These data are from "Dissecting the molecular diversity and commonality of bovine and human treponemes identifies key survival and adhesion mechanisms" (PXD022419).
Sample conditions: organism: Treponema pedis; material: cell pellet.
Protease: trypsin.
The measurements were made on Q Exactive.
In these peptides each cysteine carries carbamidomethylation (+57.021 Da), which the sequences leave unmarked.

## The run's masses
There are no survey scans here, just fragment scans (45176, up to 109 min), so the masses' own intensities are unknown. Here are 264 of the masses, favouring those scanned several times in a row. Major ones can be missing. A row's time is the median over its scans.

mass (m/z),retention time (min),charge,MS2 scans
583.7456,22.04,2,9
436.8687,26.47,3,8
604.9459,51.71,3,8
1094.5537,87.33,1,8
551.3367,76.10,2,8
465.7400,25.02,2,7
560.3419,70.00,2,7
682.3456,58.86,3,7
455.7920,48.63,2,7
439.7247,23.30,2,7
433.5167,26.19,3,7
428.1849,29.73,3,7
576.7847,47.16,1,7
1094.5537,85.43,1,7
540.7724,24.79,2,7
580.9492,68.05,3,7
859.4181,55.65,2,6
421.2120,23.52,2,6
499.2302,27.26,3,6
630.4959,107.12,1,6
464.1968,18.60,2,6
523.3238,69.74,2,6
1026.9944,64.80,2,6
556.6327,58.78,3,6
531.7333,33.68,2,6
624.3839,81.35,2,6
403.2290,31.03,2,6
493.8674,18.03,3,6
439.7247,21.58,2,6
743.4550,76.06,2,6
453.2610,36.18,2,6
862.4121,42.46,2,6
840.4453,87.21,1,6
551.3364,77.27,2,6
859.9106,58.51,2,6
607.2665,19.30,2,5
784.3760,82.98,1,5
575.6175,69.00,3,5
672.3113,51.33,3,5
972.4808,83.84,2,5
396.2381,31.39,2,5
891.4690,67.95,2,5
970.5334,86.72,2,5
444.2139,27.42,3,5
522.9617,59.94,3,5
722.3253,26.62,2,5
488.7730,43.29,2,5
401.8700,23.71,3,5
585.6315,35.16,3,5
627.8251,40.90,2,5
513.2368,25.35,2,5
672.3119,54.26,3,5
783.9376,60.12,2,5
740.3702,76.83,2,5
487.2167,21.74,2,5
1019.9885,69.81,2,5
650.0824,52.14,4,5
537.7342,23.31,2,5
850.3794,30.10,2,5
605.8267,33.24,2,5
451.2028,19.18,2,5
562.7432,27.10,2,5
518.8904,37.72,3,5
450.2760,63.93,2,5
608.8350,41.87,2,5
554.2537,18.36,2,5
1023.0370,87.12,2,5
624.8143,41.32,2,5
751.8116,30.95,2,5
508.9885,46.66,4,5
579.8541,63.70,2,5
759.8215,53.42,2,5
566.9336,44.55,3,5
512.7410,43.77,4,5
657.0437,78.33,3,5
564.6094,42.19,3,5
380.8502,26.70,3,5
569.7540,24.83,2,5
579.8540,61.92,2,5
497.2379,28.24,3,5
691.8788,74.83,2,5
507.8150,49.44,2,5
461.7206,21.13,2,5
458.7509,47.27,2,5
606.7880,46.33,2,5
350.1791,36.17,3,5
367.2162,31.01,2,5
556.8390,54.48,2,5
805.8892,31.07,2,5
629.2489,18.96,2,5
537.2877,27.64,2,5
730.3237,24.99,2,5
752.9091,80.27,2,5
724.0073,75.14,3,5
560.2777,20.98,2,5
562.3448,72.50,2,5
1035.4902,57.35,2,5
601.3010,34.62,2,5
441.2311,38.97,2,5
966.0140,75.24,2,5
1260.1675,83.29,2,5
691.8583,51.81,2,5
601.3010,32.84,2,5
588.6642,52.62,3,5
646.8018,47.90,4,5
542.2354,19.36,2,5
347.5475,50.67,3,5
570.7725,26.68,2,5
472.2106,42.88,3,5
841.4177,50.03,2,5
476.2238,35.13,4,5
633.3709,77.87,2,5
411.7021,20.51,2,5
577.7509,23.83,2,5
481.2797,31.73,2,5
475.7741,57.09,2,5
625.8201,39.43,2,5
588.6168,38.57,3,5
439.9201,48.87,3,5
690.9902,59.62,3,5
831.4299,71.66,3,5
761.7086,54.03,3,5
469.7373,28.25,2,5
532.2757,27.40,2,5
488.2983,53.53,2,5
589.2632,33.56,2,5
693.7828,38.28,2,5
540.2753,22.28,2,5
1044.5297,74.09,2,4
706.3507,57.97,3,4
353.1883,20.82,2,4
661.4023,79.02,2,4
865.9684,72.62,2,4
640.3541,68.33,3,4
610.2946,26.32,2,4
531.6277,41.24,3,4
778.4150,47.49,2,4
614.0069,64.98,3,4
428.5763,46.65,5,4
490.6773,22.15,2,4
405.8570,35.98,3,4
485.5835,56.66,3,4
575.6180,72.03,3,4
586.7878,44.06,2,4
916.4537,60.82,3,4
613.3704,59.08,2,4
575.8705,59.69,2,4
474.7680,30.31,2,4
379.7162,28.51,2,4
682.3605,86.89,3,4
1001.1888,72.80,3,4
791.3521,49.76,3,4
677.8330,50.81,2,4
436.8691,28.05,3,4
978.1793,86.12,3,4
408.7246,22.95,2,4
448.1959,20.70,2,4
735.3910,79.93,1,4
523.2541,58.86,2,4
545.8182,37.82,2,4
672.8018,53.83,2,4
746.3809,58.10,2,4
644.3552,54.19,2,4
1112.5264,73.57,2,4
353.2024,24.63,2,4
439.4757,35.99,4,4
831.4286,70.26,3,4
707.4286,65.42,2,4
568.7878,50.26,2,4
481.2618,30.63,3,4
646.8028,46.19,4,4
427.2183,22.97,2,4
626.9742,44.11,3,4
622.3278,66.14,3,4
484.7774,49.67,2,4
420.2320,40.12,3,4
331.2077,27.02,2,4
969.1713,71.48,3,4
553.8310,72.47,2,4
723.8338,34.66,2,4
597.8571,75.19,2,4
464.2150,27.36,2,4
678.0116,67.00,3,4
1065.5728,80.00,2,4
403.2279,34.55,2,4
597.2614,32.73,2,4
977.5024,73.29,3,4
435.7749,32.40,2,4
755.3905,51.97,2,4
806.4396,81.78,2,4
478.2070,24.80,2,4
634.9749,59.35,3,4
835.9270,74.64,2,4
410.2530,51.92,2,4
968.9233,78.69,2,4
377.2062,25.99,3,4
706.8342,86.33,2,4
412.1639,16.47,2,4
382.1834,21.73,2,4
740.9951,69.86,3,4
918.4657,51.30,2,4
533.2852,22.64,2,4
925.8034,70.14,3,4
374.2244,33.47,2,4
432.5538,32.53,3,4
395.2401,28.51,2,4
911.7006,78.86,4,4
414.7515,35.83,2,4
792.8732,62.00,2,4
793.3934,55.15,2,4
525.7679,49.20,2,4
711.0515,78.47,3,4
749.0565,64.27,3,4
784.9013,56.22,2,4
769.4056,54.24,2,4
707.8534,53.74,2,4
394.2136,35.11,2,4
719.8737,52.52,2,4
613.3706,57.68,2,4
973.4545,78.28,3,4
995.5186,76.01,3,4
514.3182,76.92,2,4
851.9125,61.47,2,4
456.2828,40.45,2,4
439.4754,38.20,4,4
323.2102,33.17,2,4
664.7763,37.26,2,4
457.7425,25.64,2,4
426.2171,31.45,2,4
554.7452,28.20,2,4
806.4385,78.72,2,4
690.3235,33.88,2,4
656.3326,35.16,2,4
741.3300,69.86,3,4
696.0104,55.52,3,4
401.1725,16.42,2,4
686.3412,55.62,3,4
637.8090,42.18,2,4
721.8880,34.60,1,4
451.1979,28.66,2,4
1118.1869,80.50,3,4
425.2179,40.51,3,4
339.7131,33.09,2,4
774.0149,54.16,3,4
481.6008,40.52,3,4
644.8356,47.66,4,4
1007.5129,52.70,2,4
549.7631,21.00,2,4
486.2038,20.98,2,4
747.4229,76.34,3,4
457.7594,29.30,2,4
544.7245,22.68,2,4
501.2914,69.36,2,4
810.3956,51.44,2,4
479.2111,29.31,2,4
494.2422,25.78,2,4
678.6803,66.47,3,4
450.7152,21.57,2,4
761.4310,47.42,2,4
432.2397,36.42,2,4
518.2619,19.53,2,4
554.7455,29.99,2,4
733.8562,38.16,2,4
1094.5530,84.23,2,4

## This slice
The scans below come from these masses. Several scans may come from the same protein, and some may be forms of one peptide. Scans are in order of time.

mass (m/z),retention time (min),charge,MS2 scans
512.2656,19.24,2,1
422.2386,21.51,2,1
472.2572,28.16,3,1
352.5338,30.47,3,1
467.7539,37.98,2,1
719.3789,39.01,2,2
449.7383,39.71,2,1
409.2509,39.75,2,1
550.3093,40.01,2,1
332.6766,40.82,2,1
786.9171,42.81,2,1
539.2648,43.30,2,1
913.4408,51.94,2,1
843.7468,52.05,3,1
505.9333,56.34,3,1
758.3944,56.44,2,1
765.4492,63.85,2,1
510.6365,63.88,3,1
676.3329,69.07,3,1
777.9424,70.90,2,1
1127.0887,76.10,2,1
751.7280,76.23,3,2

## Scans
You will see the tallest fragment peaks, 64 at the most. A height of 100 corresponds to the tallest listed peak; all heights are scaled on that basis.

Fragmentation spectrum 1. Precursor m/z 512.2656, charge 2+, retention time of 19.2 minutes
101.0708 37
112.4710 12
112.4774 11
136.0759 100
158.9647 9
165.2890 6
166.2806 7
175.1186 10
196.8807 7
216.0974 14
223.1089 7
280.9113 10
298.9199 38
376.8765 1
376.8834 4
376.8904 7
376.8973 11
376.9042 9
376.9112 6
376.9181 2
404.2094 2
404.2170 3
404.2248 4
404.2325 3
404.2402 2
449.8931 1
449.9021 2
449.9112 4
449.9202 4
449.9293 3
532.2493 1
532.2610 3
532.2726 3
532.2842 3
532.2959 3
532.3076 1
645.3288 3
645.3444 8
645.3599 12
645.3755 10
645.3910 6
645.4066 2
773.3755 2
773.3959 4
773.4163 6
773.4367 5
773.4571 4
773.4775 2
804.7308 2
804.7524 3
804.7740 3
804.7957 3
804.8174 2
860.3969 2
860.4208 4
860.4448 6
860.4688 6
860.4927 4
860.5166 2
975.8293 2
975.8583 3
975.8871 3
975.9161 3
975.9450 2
Ranking:
1. YSQIQTQR [0.99]
Protein: Neutral zinc metallopeptidase (TPE_1893, S5ZP14, Treponema pedis)
Identified fragments:
ion	m/z
y1	175.12
y3	404.22
y4	532.28
y5	645.38
y6	773.42
y7	860.47
a2	223.11
imm. Q	101.07
imm. Y	136.08

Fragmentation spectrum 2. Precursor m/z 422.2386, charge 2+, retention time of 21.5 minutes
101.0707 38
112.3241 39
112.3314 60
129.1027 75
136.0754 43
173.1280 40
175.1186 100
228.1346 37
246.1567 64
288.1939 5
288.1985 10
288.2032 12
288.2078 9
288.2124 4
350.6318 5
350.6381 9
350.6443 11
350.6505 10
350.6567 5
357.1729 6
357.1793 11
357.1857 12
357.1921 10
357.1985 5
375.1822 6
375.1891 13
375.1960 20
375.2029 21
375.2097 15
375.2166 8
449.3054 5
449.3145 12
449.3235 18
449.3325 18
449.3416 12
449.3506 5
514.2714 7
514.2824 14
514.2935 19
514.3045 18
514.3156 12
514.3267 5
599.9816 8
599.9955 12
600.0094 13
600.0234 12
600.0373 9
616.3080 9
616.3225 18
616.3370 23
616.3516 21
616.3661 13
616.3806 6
Ranking:
1. LNQLEAR [0.30]
Protein: Chromosome partition protein Smc (smc, S5ZNC9, Treponema pedis), if the peptide is right
Identified fragments:
ion	m/z
y1	175.12
y2	246.16
y3	375.20
y5	616.34
b2	228.13
y3-H2O	357.19
y6-NH3++	357.18
imm. Q	101.07

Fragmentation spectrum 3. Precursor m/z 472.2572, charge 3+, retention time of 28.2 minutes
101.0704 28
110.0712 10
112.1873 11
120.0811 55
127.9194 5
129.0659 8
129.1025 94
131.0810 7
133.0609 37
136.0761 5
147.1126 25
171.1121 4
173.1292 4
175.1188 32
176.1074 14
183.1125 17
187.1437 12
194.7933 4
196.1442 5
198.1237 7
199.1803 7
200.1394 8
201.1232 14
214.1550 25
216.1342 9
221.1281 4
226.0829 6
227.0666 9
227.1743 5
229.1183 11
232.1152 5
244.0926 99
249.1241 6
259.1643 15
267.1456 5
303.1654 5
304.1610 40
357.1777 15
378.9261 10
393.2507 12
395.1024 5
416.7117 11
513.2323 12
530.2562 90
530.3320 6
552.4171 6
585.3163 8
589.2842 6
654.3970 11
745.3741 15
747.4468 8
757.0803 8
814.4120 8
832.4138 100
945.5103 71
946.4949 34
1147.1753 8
Ranking:
1. IDQILSSKPEER [0.99]
Protein: Chromosome partition protein Smc (smc, S5ZNC9, Treponema pedis)
Identified fragments:
ion	m/z
y1	175.12
y2	304.16
y4	530.26
y7	832.41
y7++	416.71
b2	229.12
b3	357.18
y4-NH3	513.23
y7-H2O	814.41
y10-NH3++	585.32
a2	201.12
int SSK	303.17
imm. Q	101.07

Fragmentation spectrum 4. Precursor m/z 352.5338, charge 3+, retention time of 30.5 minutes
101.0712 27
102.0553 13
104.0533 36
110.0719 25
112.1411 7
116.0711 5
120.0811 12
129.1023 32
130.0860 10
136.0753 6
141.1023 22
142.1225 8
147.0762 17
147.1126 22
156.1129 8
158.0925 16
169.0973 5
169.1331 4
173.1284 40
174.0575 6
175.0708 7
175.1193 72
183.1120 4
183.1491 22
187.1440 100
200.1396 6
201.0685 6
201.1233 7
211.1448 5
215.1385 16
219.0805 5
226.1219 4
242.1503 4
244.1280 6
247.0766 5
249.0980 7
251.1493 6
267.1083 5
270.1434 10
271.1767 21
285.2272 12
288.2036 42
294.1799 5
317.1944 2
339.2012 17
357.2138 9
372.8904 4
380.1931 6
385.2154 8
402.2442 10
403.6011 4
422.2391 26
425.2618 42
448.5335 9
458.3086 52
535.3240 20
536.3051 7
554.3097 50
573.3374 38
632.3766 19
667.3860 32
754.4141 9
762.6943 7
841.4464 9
Ranking:
1. TLSSLEHIR [0.99]
Protein: DNA topoisomerase (ATP-hydrolyzing) (HMPREF9195_02075, A0AA87TE83, Treponema medium)
Identified fragments:
ion	m/z
y1	175.12
y2	288.20
y3	425.26
y4	554.31
y5	667.39
y6	754.41
y7	841.45
b2	215.14
y1-NH3	158.09
y2-NH3	271.18
a2	187.14
int SS-CO	147.08
int LS-CO	173.13
int SS	175.07
int LS-H2O	183.11
int LS	201.12
int EH-H2O	249.10
int HI	251.15
int EH	267.11
int LEH	380.19
imm. E	102.06
imm. H	110.07

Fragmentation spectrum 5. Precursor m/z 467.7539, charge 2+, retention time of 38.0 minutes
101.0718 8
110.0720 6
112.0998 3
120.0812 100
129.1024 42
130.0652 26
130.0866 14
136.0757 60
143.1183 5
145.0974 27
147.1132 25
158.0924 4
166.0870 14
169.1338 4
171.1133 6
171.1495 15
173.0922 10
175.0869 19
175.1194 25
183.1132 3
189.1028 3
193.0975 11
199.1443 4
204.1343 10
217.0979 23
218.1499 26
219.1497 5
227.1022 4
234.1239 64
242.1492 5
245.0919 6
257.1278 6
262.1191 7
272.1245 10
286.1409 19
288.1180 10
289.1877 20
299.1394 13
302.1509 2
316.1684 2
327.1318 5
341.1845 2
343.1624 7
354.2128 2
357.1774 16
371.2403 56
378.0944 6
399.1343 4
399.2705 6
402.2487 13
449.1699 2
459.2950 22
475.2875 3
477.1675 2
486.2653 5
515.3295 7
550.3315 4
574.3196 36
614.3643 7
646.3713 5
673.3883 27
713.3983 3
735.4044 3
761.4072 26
Ranking:
1. NFVDGLAAK [0.99]
Protein: Chromosome partition protein Smc (smc, S5ZNC9, Treponema pedis)
Identified fragments:
ion	m/z
y1	147.11
y2	218.15
y3	289.19
y5	459.30
y6	574.32
y7	673.39
b2	262.12
y1-H2O	129.10
y1-NH3	130.09
b2-NH3	245.09
a2	234.12
int GLA	242.15
int VDG	272.12
int DGL	286.14
int DGLA	357.18
imm. F	120.08

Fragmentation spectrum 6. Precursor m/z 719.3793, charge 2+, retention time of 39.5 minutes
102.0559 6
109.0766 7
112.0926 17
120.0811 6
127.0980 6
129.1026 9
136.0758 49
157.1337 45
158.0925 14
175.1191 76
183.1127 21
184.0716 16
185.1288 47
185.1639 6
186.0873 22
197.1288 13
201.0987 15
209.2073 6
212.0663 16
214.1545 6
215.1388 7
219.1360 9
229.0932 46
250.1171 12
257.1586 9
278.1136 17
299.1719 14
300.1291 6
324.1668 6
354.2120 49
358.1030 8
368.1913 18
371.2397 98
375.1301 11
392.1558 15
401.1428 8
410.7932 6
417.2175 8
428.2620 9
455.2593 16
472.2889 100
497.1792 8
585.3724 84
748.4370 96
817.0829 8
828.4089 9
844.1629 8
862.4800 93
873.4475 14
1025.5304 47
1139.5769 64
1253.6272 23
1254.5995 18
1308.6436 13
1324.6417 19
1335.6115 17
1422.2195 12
Ranking:
1. IANNYNYITPVR [0.99]
Protein: HEAT repeat domain-containing protein (TPE_2203, S5ZPW6, Treponema pedis)
Identified fragments:
ion	m/z
y1	175.12
y3	371.24
y4	472.29
y5	585.37
y6	748.44
y7	862.48
y9	1139.58
y10	1253.63
b2	185.13
b3	299.17
y1-NH3	158.09
y2-NH3	257.16
y3-NH3	354.21
y4-NH3	455.26
a2	157.13
int AN	186.09
int PV	197.13
int NN-CO	201.10
int IT	215.14
int NN	229.09
int NY-CO	250.12
int NY	278.11
int ANN	300.13
int NNY	392.16
imm. Y	136.08

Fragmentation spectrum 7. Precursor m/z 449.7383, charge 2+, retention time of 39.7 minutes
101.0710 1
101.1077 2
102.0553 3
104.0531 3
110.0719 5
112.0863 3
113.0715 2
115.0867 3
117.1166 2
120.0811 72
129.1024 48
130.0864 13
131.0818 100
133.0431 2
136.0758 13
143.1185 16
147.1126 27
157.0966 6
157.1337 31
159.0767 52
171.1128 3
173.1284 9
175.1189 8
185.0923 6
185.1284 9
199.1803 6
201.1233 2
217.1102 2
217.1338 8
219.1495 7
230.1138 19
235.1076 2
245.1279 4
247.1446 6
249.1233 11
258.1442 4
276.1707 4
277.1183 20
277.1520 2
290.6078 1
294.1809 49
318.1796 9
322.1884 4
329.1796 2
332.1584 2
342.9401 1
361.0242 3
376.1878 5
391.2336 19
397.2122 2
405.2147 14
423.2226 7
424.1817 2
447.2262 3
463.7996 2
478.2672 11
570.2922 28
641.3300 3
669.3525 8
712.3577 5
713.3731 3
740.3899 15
Ranking:
1. SAAVFEFK [0.99]
Protein: Chromosome partition protein Smc (smc, S5ZNC9, Treponema pedis)
Identified fragments:
ion	m/z
y1	147.11
y2	294.18
y3	423.22
y4	570.29
y5	669.35
y6	740.39
b2	159.08
b3	230.11
b4	329.18
y1-H2O	129.10
y1-NH3	130.09
y2-H2O	276.17
y2-NH3	277.15
y3-H2O	405.21
y7-H2O++	397.21
a2	131.08
int AV-CO	143.12
int AV	171.11
int VF-CO	219.15
int VF	247.14
int FE-CO	249.12
int FE	277.12
int AVF	318.18
int VFE	376.19
int AVFE	447.23
imm. K	101.11
imm. E	102.06
imm. F	120.08

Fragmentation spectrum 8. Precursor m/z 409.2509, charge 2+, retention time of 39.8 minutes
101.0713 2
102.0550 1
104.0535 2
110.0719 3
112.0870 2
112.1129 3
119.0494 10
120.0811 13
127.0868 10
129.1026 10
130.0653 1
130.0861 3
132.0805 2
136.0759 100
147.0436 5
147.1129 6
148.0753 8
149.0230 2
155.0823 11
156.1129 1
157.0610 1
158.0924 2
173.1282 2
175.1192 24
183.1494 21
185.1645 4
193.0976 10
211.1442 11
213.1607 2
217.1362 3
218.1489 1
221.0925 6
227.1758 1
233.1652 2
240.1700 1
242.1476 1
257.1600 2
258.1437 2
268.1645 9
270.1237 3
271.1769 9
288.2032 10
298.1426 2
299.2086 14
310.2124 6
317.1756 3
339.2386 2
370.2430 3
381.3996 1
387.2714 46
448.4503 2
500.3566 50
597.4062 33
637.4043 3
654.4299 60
Ranking:
1. YGPLVLR [0.99]
Protein: Neutral zinc metallopeptidase (TPE_1893, S5ZP14, Treponema pedis)
Identified fragments:
ion	m/z
y1	175.12
y2	288.20
y3	387.27
y4	500.36
y5	597.41
y5++	299.21
y6	654.43
b2	221.09
y1-NH3	158.09
y2-NH3	271.18
y3-NH3	370.24
y6-NH3	637.40
a2	193.10
int GP-CO	127.09
int GP	155.08
int PL-CO	183.15
int LV-CO	185.16
int PL	211.14
int LV	213.16
int GPL	268.16
int PLV	310.21
imm. R-NH3	112.09
imm. Y	136.08

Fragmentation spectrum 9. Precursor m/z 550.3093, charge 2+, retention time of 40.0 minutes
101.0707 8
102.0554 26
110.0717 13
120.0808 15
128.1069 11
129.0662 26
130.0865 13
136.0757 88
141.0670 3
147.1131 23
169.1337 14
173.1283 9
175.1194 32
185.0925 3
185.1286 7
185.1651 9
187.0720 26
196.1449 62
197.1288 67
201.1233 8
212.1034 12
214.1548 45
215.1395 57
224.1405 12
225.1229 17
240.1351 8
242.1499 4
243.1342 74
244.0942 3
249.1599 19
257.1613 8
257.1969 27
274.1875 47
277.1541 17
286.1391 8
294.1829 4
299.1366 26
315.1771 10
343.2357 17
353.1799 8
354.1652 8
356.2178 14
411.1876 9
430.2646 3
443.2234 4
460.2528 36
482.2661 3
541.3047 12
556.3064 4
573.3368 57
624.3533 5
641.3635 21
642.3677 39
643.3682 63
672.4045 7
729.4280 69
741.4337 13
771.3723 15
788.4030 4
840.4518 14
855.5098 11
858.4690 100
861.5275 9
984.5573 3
Ranking:
1. QIEGVLGEVR [0.99]
Protein: Chromosome partition protein Smc (smc, S5ZNC9, Treponema pedis)
Identified fragments:
ion	m/z
y1	175.12
y2	274.19
y4	460.25
y5	573.34
y6	672.40
y7	729.43
y8	858.47
b2	242.15
y2-NH3	257.16
y4-NH3	443.22
y5-NH3	556.31
y8-H2O	840.45
b2-H2O	224.14
b2-NH3	225.12
b3-H2O	353.18
b3-NH3	354.17
b4-NH3	411.19
a1	101.07
a2	214.15
precursor-H2O++	541.30
int EGV	286.14
imm. E	102.06

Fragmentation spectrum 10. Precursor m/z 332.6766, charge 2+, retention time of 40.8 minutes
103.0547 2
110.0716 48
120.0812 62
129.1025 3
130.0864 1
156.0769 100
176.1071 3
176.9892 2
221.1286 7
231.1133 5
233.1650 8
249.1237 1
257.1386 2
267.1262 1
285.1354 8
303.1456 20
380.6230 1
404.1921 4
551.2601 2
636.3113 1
Ranking: no peptide assigned

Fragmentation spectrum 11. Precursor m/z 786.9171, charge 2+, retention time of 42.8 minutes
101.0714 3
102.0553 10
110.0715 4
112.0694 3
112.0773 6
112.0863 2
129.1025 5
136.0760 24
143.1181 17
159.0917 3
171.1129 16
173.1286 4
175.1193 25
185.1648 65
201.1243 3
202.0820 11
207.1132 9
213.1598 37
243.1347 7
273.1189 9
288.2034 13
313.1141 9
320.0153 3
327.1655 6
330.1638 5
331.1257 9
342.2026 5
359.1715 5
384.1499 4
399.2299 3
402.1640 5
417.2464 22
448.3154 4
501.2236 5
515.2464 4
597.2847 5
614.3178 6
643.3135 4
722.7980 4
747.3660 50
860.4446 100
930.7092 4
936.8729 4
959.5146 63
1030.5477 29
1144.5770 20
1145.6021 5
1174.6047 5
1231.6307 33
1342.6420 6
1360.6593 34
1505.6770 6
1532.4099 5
Ranking:
1. VLESNAVLSQDELR [0.99]
Protein: Neutral zinc metallopeptidase (TPE_1893, S5ZP14, Treponema pedis)
Identified fragments:
ion	m/z
y1	175.12
y2	288.20
y3	417.25
y6	747.37
y7	860.44
y8	959.51
y9	1030.55
y11	1231.63
y12	1360.66
b2	213.16
b3	342.20
b6	614.32
y3-H2O	399.23
y4-NH3	515.25
y5-NH3	643.31
b6-NH3	597.28
a2	185.16
int AV-CO	143.12
int AV	171.11
int LS-CO	173.13
int LS	201.12
int SN	202.08
int LE	243.13
int SNA	273.12
int ESN-H2O	313.11
int LES	330.16
int ESN	331.13
int ESNA	402.16
imm. Q	101.07
imm. E	102.06
imm. R-NH3	112.09

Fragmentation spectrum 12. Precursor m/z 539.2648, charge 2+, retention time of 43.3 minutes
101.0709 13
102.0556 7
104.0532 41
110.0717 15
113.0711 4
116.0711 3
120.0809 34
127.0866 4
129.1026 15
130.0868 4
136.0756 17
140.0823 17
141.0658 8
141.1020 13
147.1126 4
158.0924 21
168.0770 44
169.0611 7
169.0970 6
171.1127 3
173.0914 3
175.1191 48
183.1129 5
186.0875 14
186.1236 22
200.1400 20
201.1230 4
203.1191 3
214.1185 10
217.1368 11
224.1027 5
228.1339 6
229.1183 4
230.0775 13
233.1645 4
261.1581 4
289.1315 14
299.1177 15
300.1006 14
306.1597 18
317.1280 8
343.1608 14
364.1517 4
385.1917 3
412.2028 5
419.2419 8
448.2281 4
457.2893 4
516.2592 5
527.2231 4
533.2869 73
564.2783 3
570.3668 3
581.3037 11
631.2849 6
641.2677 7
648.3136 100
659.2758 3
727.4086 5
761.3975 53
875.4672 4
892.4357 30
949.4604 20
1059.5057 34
Ranking:
1. QGMIDNIMR [0.99]
Protein: HEAT repeat domain-containing protein (TPE_2203, S5ZPW6, Treponema pedis)
Identified fragments:
ion	m/z
y1	175.12
y2	306.16
y3	419.24
y4	533.29
y5	648.31
y6	761.40
y7	892.44
y8	949.46
b2	186.09
b3	317.13
b6	659.28
y4-NH3	516.26
y5-NH3	631.28
b2-H2O	168.08
b2-NH3	169.06
b3-H2O	299.12
b3-NH3	300.10
b4-H2O	412.20
b5-H2O	527.22
b6-H2O	641.27
a1	101.07
a2	158.09
a3	289.13
int NI-CO	200.14
int ID-CO	201.12
int NI	228.13
int ID	229.12
int DN	230.08
int IDN	343.16
imm. M	104.05

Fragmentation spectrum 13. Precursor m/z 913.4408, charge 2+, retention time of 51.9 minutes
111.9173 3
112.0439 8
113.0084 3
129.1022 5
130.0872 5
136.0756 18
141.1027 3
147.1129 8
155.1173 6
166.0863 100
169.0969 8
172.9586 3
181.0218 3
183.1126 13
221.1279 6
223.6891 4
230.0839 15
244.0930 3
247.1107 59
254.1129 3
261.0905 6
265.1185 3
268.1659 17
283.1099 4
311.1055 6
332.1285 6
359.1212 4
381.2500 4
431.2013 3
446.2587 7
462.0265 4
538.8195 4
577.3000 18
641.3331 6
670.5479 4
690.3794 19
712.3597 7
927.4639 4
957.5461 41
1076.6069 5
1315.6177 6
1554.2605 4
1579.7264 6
Ranking:
1. VM[+15.9949]YTDNEPAVIMEAVK [0.90]
Protein: HEAT repeat domain-containing protein (TPE_2203, S5ZPW6, Treponema pedis)
Identified fragments:
ion	m/z
y1	147.11
y4	446.26
y5	577.30
y6	690.38
y9	957.55
b2	247.11
y1-H2O	129.10
y1-NH3	130.09
b2-CH4SO	183.11
int PAV	268.17
int MEA	332.13
int DNE	359.12
int PAVI	381.25
int PAVIME	641.33
imm. Y	136.08

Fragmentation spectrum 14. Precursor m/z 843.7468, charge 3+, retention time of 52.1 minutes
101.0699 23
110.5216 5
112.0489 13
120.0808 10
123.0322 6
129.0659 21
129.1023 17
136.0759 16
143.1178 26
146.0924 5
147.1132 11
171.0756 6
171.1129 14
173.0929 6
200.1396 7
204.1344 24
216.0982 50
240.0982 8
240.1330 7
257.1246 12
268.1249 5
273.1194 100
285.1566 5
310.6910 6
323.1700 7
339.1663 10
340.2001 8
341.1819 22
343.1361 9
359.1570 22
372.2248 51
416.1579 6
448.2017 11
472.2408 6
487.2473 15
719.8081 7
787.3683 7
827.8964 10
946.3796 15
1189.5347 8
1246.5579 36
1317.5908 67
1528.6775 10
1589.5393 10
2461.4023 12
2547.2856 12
Ranking:
1. TNGISDVGIQQVAGSLSDHYDPAGK [0.90]
Protein: Neutral zinc metallopeptidase (TPE_1893, S5ZP14, Treponema pedis)
Identified fragments:
ion	m/z
y1	147.11
y2	204.13
y4	372.22
y5	487.25
y7	787.37
y11	1189.53
y12	1246.56
y13	1317.59
b2	216.10
b3	273.12
y1-H2O	129.10
y16-H2O++	827.90
int AG	129.07
int GI-CO	143.12
int GI	171.11
int QQ	257.12
int NGI	285.16
int SDVG	359.16
int DHY	416.16
imm. Q	101.07
imm. Y	136.08

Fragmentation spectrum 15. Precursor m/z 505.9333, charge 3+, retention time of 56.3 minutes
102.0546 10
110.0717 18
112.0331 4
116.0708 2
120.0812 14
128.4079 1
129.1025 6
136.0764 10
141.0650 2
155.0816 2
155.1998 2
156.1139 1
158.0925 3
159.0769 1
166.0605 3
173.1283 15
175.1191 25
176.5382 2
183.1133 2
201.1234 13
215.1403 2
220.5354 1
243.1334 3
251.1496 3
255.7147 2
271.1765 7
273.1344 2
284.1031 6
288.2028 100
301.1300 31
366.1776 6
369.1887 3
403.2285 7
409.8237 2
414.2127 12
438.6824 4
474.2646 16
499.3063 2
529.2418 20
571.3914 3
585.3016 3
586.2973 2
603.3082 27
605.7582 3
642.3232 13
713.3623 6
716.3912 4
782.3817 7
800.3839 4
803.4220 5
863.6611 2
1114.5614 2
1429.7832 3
Ranking:
1. YHLDLASLEADIR [0.99]
Protein: Chromosome partition protein Smc (smc, S5ZNC9, Treponema pedis)
Identified fragments:
ion	m/z
y1	175.12
y2	288.20
y3	403.23
y4	474.26
y5	603.31
y6	716.39
y7	803.42
b2	301.13
b3	414.21
b4	529.24
b5	642.32
b6	713.36
b7	800.38
y1-NH3	158.09
y2-NH3	271.18
y5-H2O	585.30
b7-H2O	782.38
a2	273.13
int AS-H2O	141.07
int AS	159.08
int SL-CO	173.13
int SL-H2O	183.11
int SL	201.12
int LE-CO	215.14
int LE	243.13
int HL	251.15
int HLD	366.18
imm. E	102.05
imm. H	110.07
imm. Y	136.08

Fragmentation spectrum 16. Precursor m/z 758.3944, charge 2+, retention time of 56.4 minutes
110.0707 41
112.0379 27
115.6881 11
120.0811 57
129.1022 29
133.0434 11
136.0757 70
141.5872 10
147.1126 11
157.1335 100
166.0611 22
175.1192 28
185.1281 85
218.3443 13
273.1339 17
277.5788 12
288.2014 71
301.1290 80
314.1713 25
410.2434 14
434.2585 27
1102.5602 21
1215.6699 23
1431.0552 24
Same neutral mass as scan 15, at another charge and at about the same time. The peaks in common include that scan's b2, y1 and y2.
Ranking:
1. YHLDLASLEADIR [0.90]
Protein: Chromosome partition protein Smc (smc, S5ZNC9, Treponema pedis)
Identified fragments:
ion	m/z
y1	175.12
y2	288.20
y10	1102.56
y11	1215.67
b2	301.13
a2	273.13
int LA-CO	157.13
int LA	185.13
int LEA	314.17
imm. H	110.07
imm. Y	136.08

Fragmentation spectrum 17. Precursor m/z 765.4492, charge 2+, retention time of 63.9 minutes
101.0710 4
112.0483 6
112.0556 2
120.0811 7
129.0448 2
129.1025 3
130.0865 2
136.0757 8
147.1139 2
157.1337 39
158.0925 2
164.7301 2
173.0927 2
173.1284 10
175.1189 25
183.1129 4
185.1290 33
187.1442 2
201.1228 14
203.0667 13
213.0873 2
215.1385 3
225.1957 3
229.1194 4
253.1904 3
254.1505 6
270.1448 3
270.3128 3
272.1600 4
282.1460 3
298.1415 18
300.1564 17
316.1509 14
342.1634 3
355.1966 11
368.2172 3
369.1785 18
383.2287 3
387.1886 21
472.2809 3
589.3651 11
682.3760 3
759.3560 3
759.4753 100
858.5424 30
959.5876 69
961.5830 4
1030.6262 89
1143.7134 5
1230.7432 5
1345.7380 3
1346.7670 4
Ranking:
1. ALDSLATVGLTTLVR [0.99]
Protein: HEAT repeat domain-containing protein (TPE_2203, S5ZPW6, Treponema pedis)
Identified fragments:
ion	m/z
y1	175.12
y5	589.37
y7	759.48
y8	858.54
y9	959.59
y10	1030.63
y11	1143.71
y12	1230.74
b2	185.13
b3	300.16
b4	387.19
y1-NH3	158.09
b3-H2O	282.15
b4-H2O	369.18
a2	157.13
a3	272.16
int AT	173.09
int SL-CO	173.13
int SL-H2O	183.11
int LT-CO	187.14
int SL	201.12
int DS	203.07
int LT	215.14
int LD	229.12
int LDS-H2O	298.14
int LDS	316.15

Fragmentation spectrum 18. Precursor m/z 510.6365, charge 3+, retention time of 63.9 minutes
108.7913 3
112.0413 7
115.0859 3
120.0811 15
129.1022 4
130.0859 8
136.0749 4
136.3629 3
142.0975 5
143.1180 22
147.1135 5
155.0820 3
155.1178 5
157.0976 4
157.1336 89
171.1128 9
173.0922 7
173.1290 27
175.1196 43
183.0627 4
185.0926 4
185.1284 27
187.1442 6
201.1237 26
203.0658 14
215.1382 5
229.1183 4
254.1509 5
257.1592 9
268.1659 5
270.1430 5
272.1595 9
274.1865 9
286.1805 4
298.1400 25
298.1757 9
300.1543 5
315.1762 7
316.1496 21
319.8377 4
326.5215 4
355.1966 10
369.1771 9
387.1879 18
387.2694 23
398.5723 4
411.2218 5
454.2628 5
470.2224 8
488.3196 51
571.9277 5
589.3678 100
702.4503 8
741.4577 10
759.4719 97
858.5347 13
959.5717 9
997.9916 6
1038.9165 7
The same neutral mass as scan 17, at another charge and at about the same time. The peaks in common include scan 17's b2, b3, b4, y1, y5, y7 and y8.
Ranking:
1. ALDSLATVGLTTLVR [0.99]
Protein: HEAT repeat domain-containing protein (TPE_2203, S5ZPW6, Treponema pedis)
Identified fragments:
ion	m/z
y1	175.12
y2	274.19
y3	387.27
y4	488.32
y5	589.37
y6	702.45
y7	759.47
y8	858.53
b2	185.13
b3	300.15
b4	387.19
y2-NH3	257.16
y5-H2O++	286.18
y7-H2O	741.46
b4-H2O	369.18
a2	157.13
a3	272.16
int VG-CO	129.10
int GL-CO	143.12
int AT-H2O	155.08
int VG	157.10
int GL	171.11
int AT	173.09
int SL-CO	173.13
int LT-CO	187.14
int SL	201.12
int DS	203.07
int LT	215.14
int LD	229.12
int LDS-H2O	298.14
int LDS	316.15

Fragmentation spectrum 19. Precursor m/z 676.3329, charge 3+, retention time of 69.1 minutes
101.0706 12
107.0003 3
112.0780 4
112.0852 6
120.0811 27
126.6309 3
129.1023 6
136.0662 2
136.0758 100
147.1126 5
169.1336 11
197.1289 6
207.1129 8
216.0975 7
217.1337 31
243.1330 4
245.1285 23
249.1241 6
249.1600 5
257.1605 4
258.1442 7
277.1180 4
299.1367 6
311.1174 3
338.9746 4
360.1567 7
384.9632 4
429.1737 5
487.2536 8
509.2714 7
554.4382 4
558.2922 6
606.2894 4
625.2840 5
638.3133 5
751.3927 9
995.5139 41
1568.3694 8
Ranking: none found

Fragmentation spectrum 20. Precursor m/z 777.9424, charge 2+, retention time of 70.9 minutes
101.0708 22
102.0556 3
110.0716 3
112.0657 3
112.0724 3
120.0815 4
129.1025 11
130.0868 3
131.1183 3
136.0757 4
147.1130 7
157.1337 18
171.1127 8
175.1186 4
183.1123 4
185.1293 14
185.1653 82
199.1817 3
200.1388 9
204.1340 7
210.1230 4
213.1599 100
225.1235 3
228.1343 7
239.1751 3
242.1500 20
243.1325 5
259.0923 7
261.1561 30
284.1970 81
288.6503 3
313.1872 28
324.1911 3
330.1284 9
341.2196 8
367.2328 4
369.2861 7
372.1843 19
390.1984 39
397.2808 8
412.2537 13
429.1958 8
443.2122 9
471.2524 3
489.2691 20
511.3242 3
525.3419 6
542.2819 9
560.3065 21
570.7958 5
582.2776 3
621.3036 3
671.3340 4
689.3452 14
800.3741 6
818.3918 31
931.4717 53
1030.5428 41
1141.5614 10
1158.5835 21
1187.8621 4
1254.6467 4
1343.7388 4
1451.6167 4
Ranking:
1. LVALQVIEEAVEGGK [0.99]
Protein: HEAT repeat domain-containing protein (TPE_2203, S5ZPW6, Treponema pedis)
Identified fragments:
ion	m/z
y1	147.11
y2	204.13
y3	261.16
y4	390.20
y5	489.27
y6	560.31
y7	689.35
y8	818.39
y9	931.47
y10	1030.54
b2	213.16
b3	284.20
b4	397.28
b5	525.34
y1-H2O	129.10
y1-NH3	130.09
y4-H2O	372.18
y5-H2O	471.25
y7-H2O	671.33
y8-H2O	800.37
y11-H2O++	570.80
y12-NH3	1254.65
a2	185.17
a4	369.29
int AL-CO	157.13
int VA	171.11
int AL	185.13
int QV-CO	200.14
int IE-H2O	225.12
int QV	228.13
int LQ	242.15
int IE	243.13
int EE	259.09
int ALQ	313.19
int EEA	330.13
int LQV	341.22
int VALQ	412.25
int EEAV	429.20
int IEEA	443.21
imm. Q	101.07
imm. E	102.06

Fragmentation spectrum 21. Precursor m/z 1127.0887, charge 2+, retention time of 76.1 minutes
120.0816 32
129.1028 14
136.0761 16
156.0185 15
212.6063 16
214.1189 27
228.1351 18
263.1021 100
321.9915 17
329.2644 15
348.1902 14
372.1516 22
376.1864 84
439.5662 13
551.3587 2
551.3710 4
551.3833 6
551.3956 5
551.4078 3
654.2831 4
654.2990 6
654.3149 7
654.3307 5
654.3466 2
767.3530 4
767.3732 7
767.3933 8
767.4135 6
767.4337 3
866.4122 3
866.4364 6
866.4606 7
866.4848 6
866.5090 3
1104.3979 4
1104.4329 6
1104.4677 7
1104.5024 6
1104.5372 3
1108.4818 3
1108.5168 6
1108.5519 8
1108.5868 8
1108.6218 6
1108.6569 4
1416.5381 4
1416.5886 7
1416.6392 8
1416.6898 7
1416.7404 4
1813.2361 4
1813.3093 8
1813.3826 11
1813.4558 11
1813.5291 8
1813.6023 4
Ranking:
1. FDIVNPTSSLALEVLNTYEK [0.90]
Protein: HEAT repeat domain-containing protein (TPE_2203, S5ZPW6, Treponema pedis)
Identified fragments:
ion	m/z
y5	654.31
y6	767.39
y7	866.46
y9	1108.59
b2	263.10
b3	376.19
y1-H2O	129.10
a3	348.19
int VN	214.12
int LN	228.14
imm. F	120.08
imm. Y	136.08

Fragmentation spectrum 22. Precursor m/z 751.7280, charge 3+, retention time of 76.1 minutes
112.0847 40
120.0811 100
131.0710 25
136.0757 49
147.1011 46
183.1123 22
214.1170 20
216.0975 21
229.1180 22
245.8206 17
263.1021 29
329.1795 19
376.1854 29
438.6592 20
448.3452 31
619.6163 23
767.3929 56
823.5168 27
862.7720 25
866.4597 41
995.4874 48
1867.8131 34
The same neutral mass as scan 21, in a different charge state and at about the same time. The peaks in common include that scan's b2, b3, y6 and y7.
Ranking:
1. FDIVNPTSSLALEVLNTYEK [0.90]
Protein: HEAT repeat domain-containing protein (TPE_2203, S5ZPW6, Treponema pedis)
Identified fragments:
ion	m/z
y6	767.39
y7	866.46
b2	263.10
b3	376.19
int VN	214.12
int NT	216.10
int DI	229.12
int LNT	329.18
imm. F	120.08
imm. Y	136.08

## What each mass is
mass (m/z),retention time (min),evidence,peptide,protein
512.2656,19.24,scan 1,YSQIQTQR,Neutral zinc metallopeptidase (S5ZP14)
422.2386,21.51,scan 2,LNQLEAR (only a guess),"smc, if the peptide is right"
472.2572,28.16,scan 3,IDQILSSKPEER,smc
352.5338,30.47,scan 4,TLSSLEHIR,DNA topoisomerase (ATP-hydrolyzing) (A0AA87TE83)
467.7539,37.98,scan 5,NFVDGLAAK,smc
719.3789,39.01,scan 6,IANNYNYITPVR,HEAT repeat domain-containing protein (S5ZPW6)
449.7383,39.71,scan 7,SAAVFEFK,smc
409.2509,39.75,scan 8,YGPLVLR,Neutral zinc metallopeptidase (S5ZP14)
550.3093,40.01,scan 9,QIEGVLGEVR,smc
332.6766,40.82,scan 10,unlabelled,-
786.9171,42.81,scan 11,VLESNAVLSQDELR,Neutral zinc metallopeptidase (S5ZP14)
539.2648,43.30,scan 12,QGMIDNIMR,HEAT repeat domain-containing protein (S5ZPW6)
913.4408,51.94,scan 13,VM[+15.9949]YTDNEPAVIMEAVK,HEAT repeat domain-containing protein (S5ZPW6)
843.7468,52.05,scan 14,TNGISDVGIQQVAGSLSDHYDPAGK,Neutral zinc metallopeptidase (S5ZP14)
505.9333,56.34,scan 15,YHLDLASLEADIR,smc
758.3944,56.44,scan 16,YHLDLASLEADIR,smc
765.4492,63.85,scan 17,ALDSLATVGLTTLVR,HEAT repeat domain-containing protein (S5ZPW6)
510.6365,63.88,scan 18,ALDSLATVGLTTLVR,HEAT repeat domain-containing protein (S5ZPW6)
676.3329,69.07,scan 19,unlabelled,-
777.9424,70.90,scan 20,LVALQVIEEAVEGGK,HEAT repeat domain-containing protein (S5ZPW6)
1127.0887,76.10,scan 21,FDIVNPTSSLALEVLNTYEK,HEAT repeat domain-containing protein (S5ZPW6)
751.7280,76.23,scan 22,FDIVNPTSSLALEVLNTYEK,HEAT repeat domain-containing protein (S5ZPW6)

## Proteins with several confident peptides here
- Scans 1, 8, 11 and 14: 4 peptides of Neutral zinc metallopeptidase (TPE_1893, S5ZP14, Treponema pedis). These scans cover residues 34-41, 55-79, 113-119 and 180-193 of its 228 residues.
- Scans 3, 5, 7, 9, 15 and 16: 5 peptides of Chromosome partition protein Smc (smc, S5ZNC9, Treponema pedis). These scans cover residues 146-157, 190-199, 236-244, 343-350 and 672-684 of its 981 residues. Scan 2 may belong here too.
- Scans 6, 12, 13, 17, 18, 20, 21 and 22: 6 peptides of HEAT repeat domain-containing protein (TPE_2203, S5ZPW6, Treponema pedis). These scans cover residues 53-67, 75-89, 124-139, 163-182 and 191-211 of its 230 residues.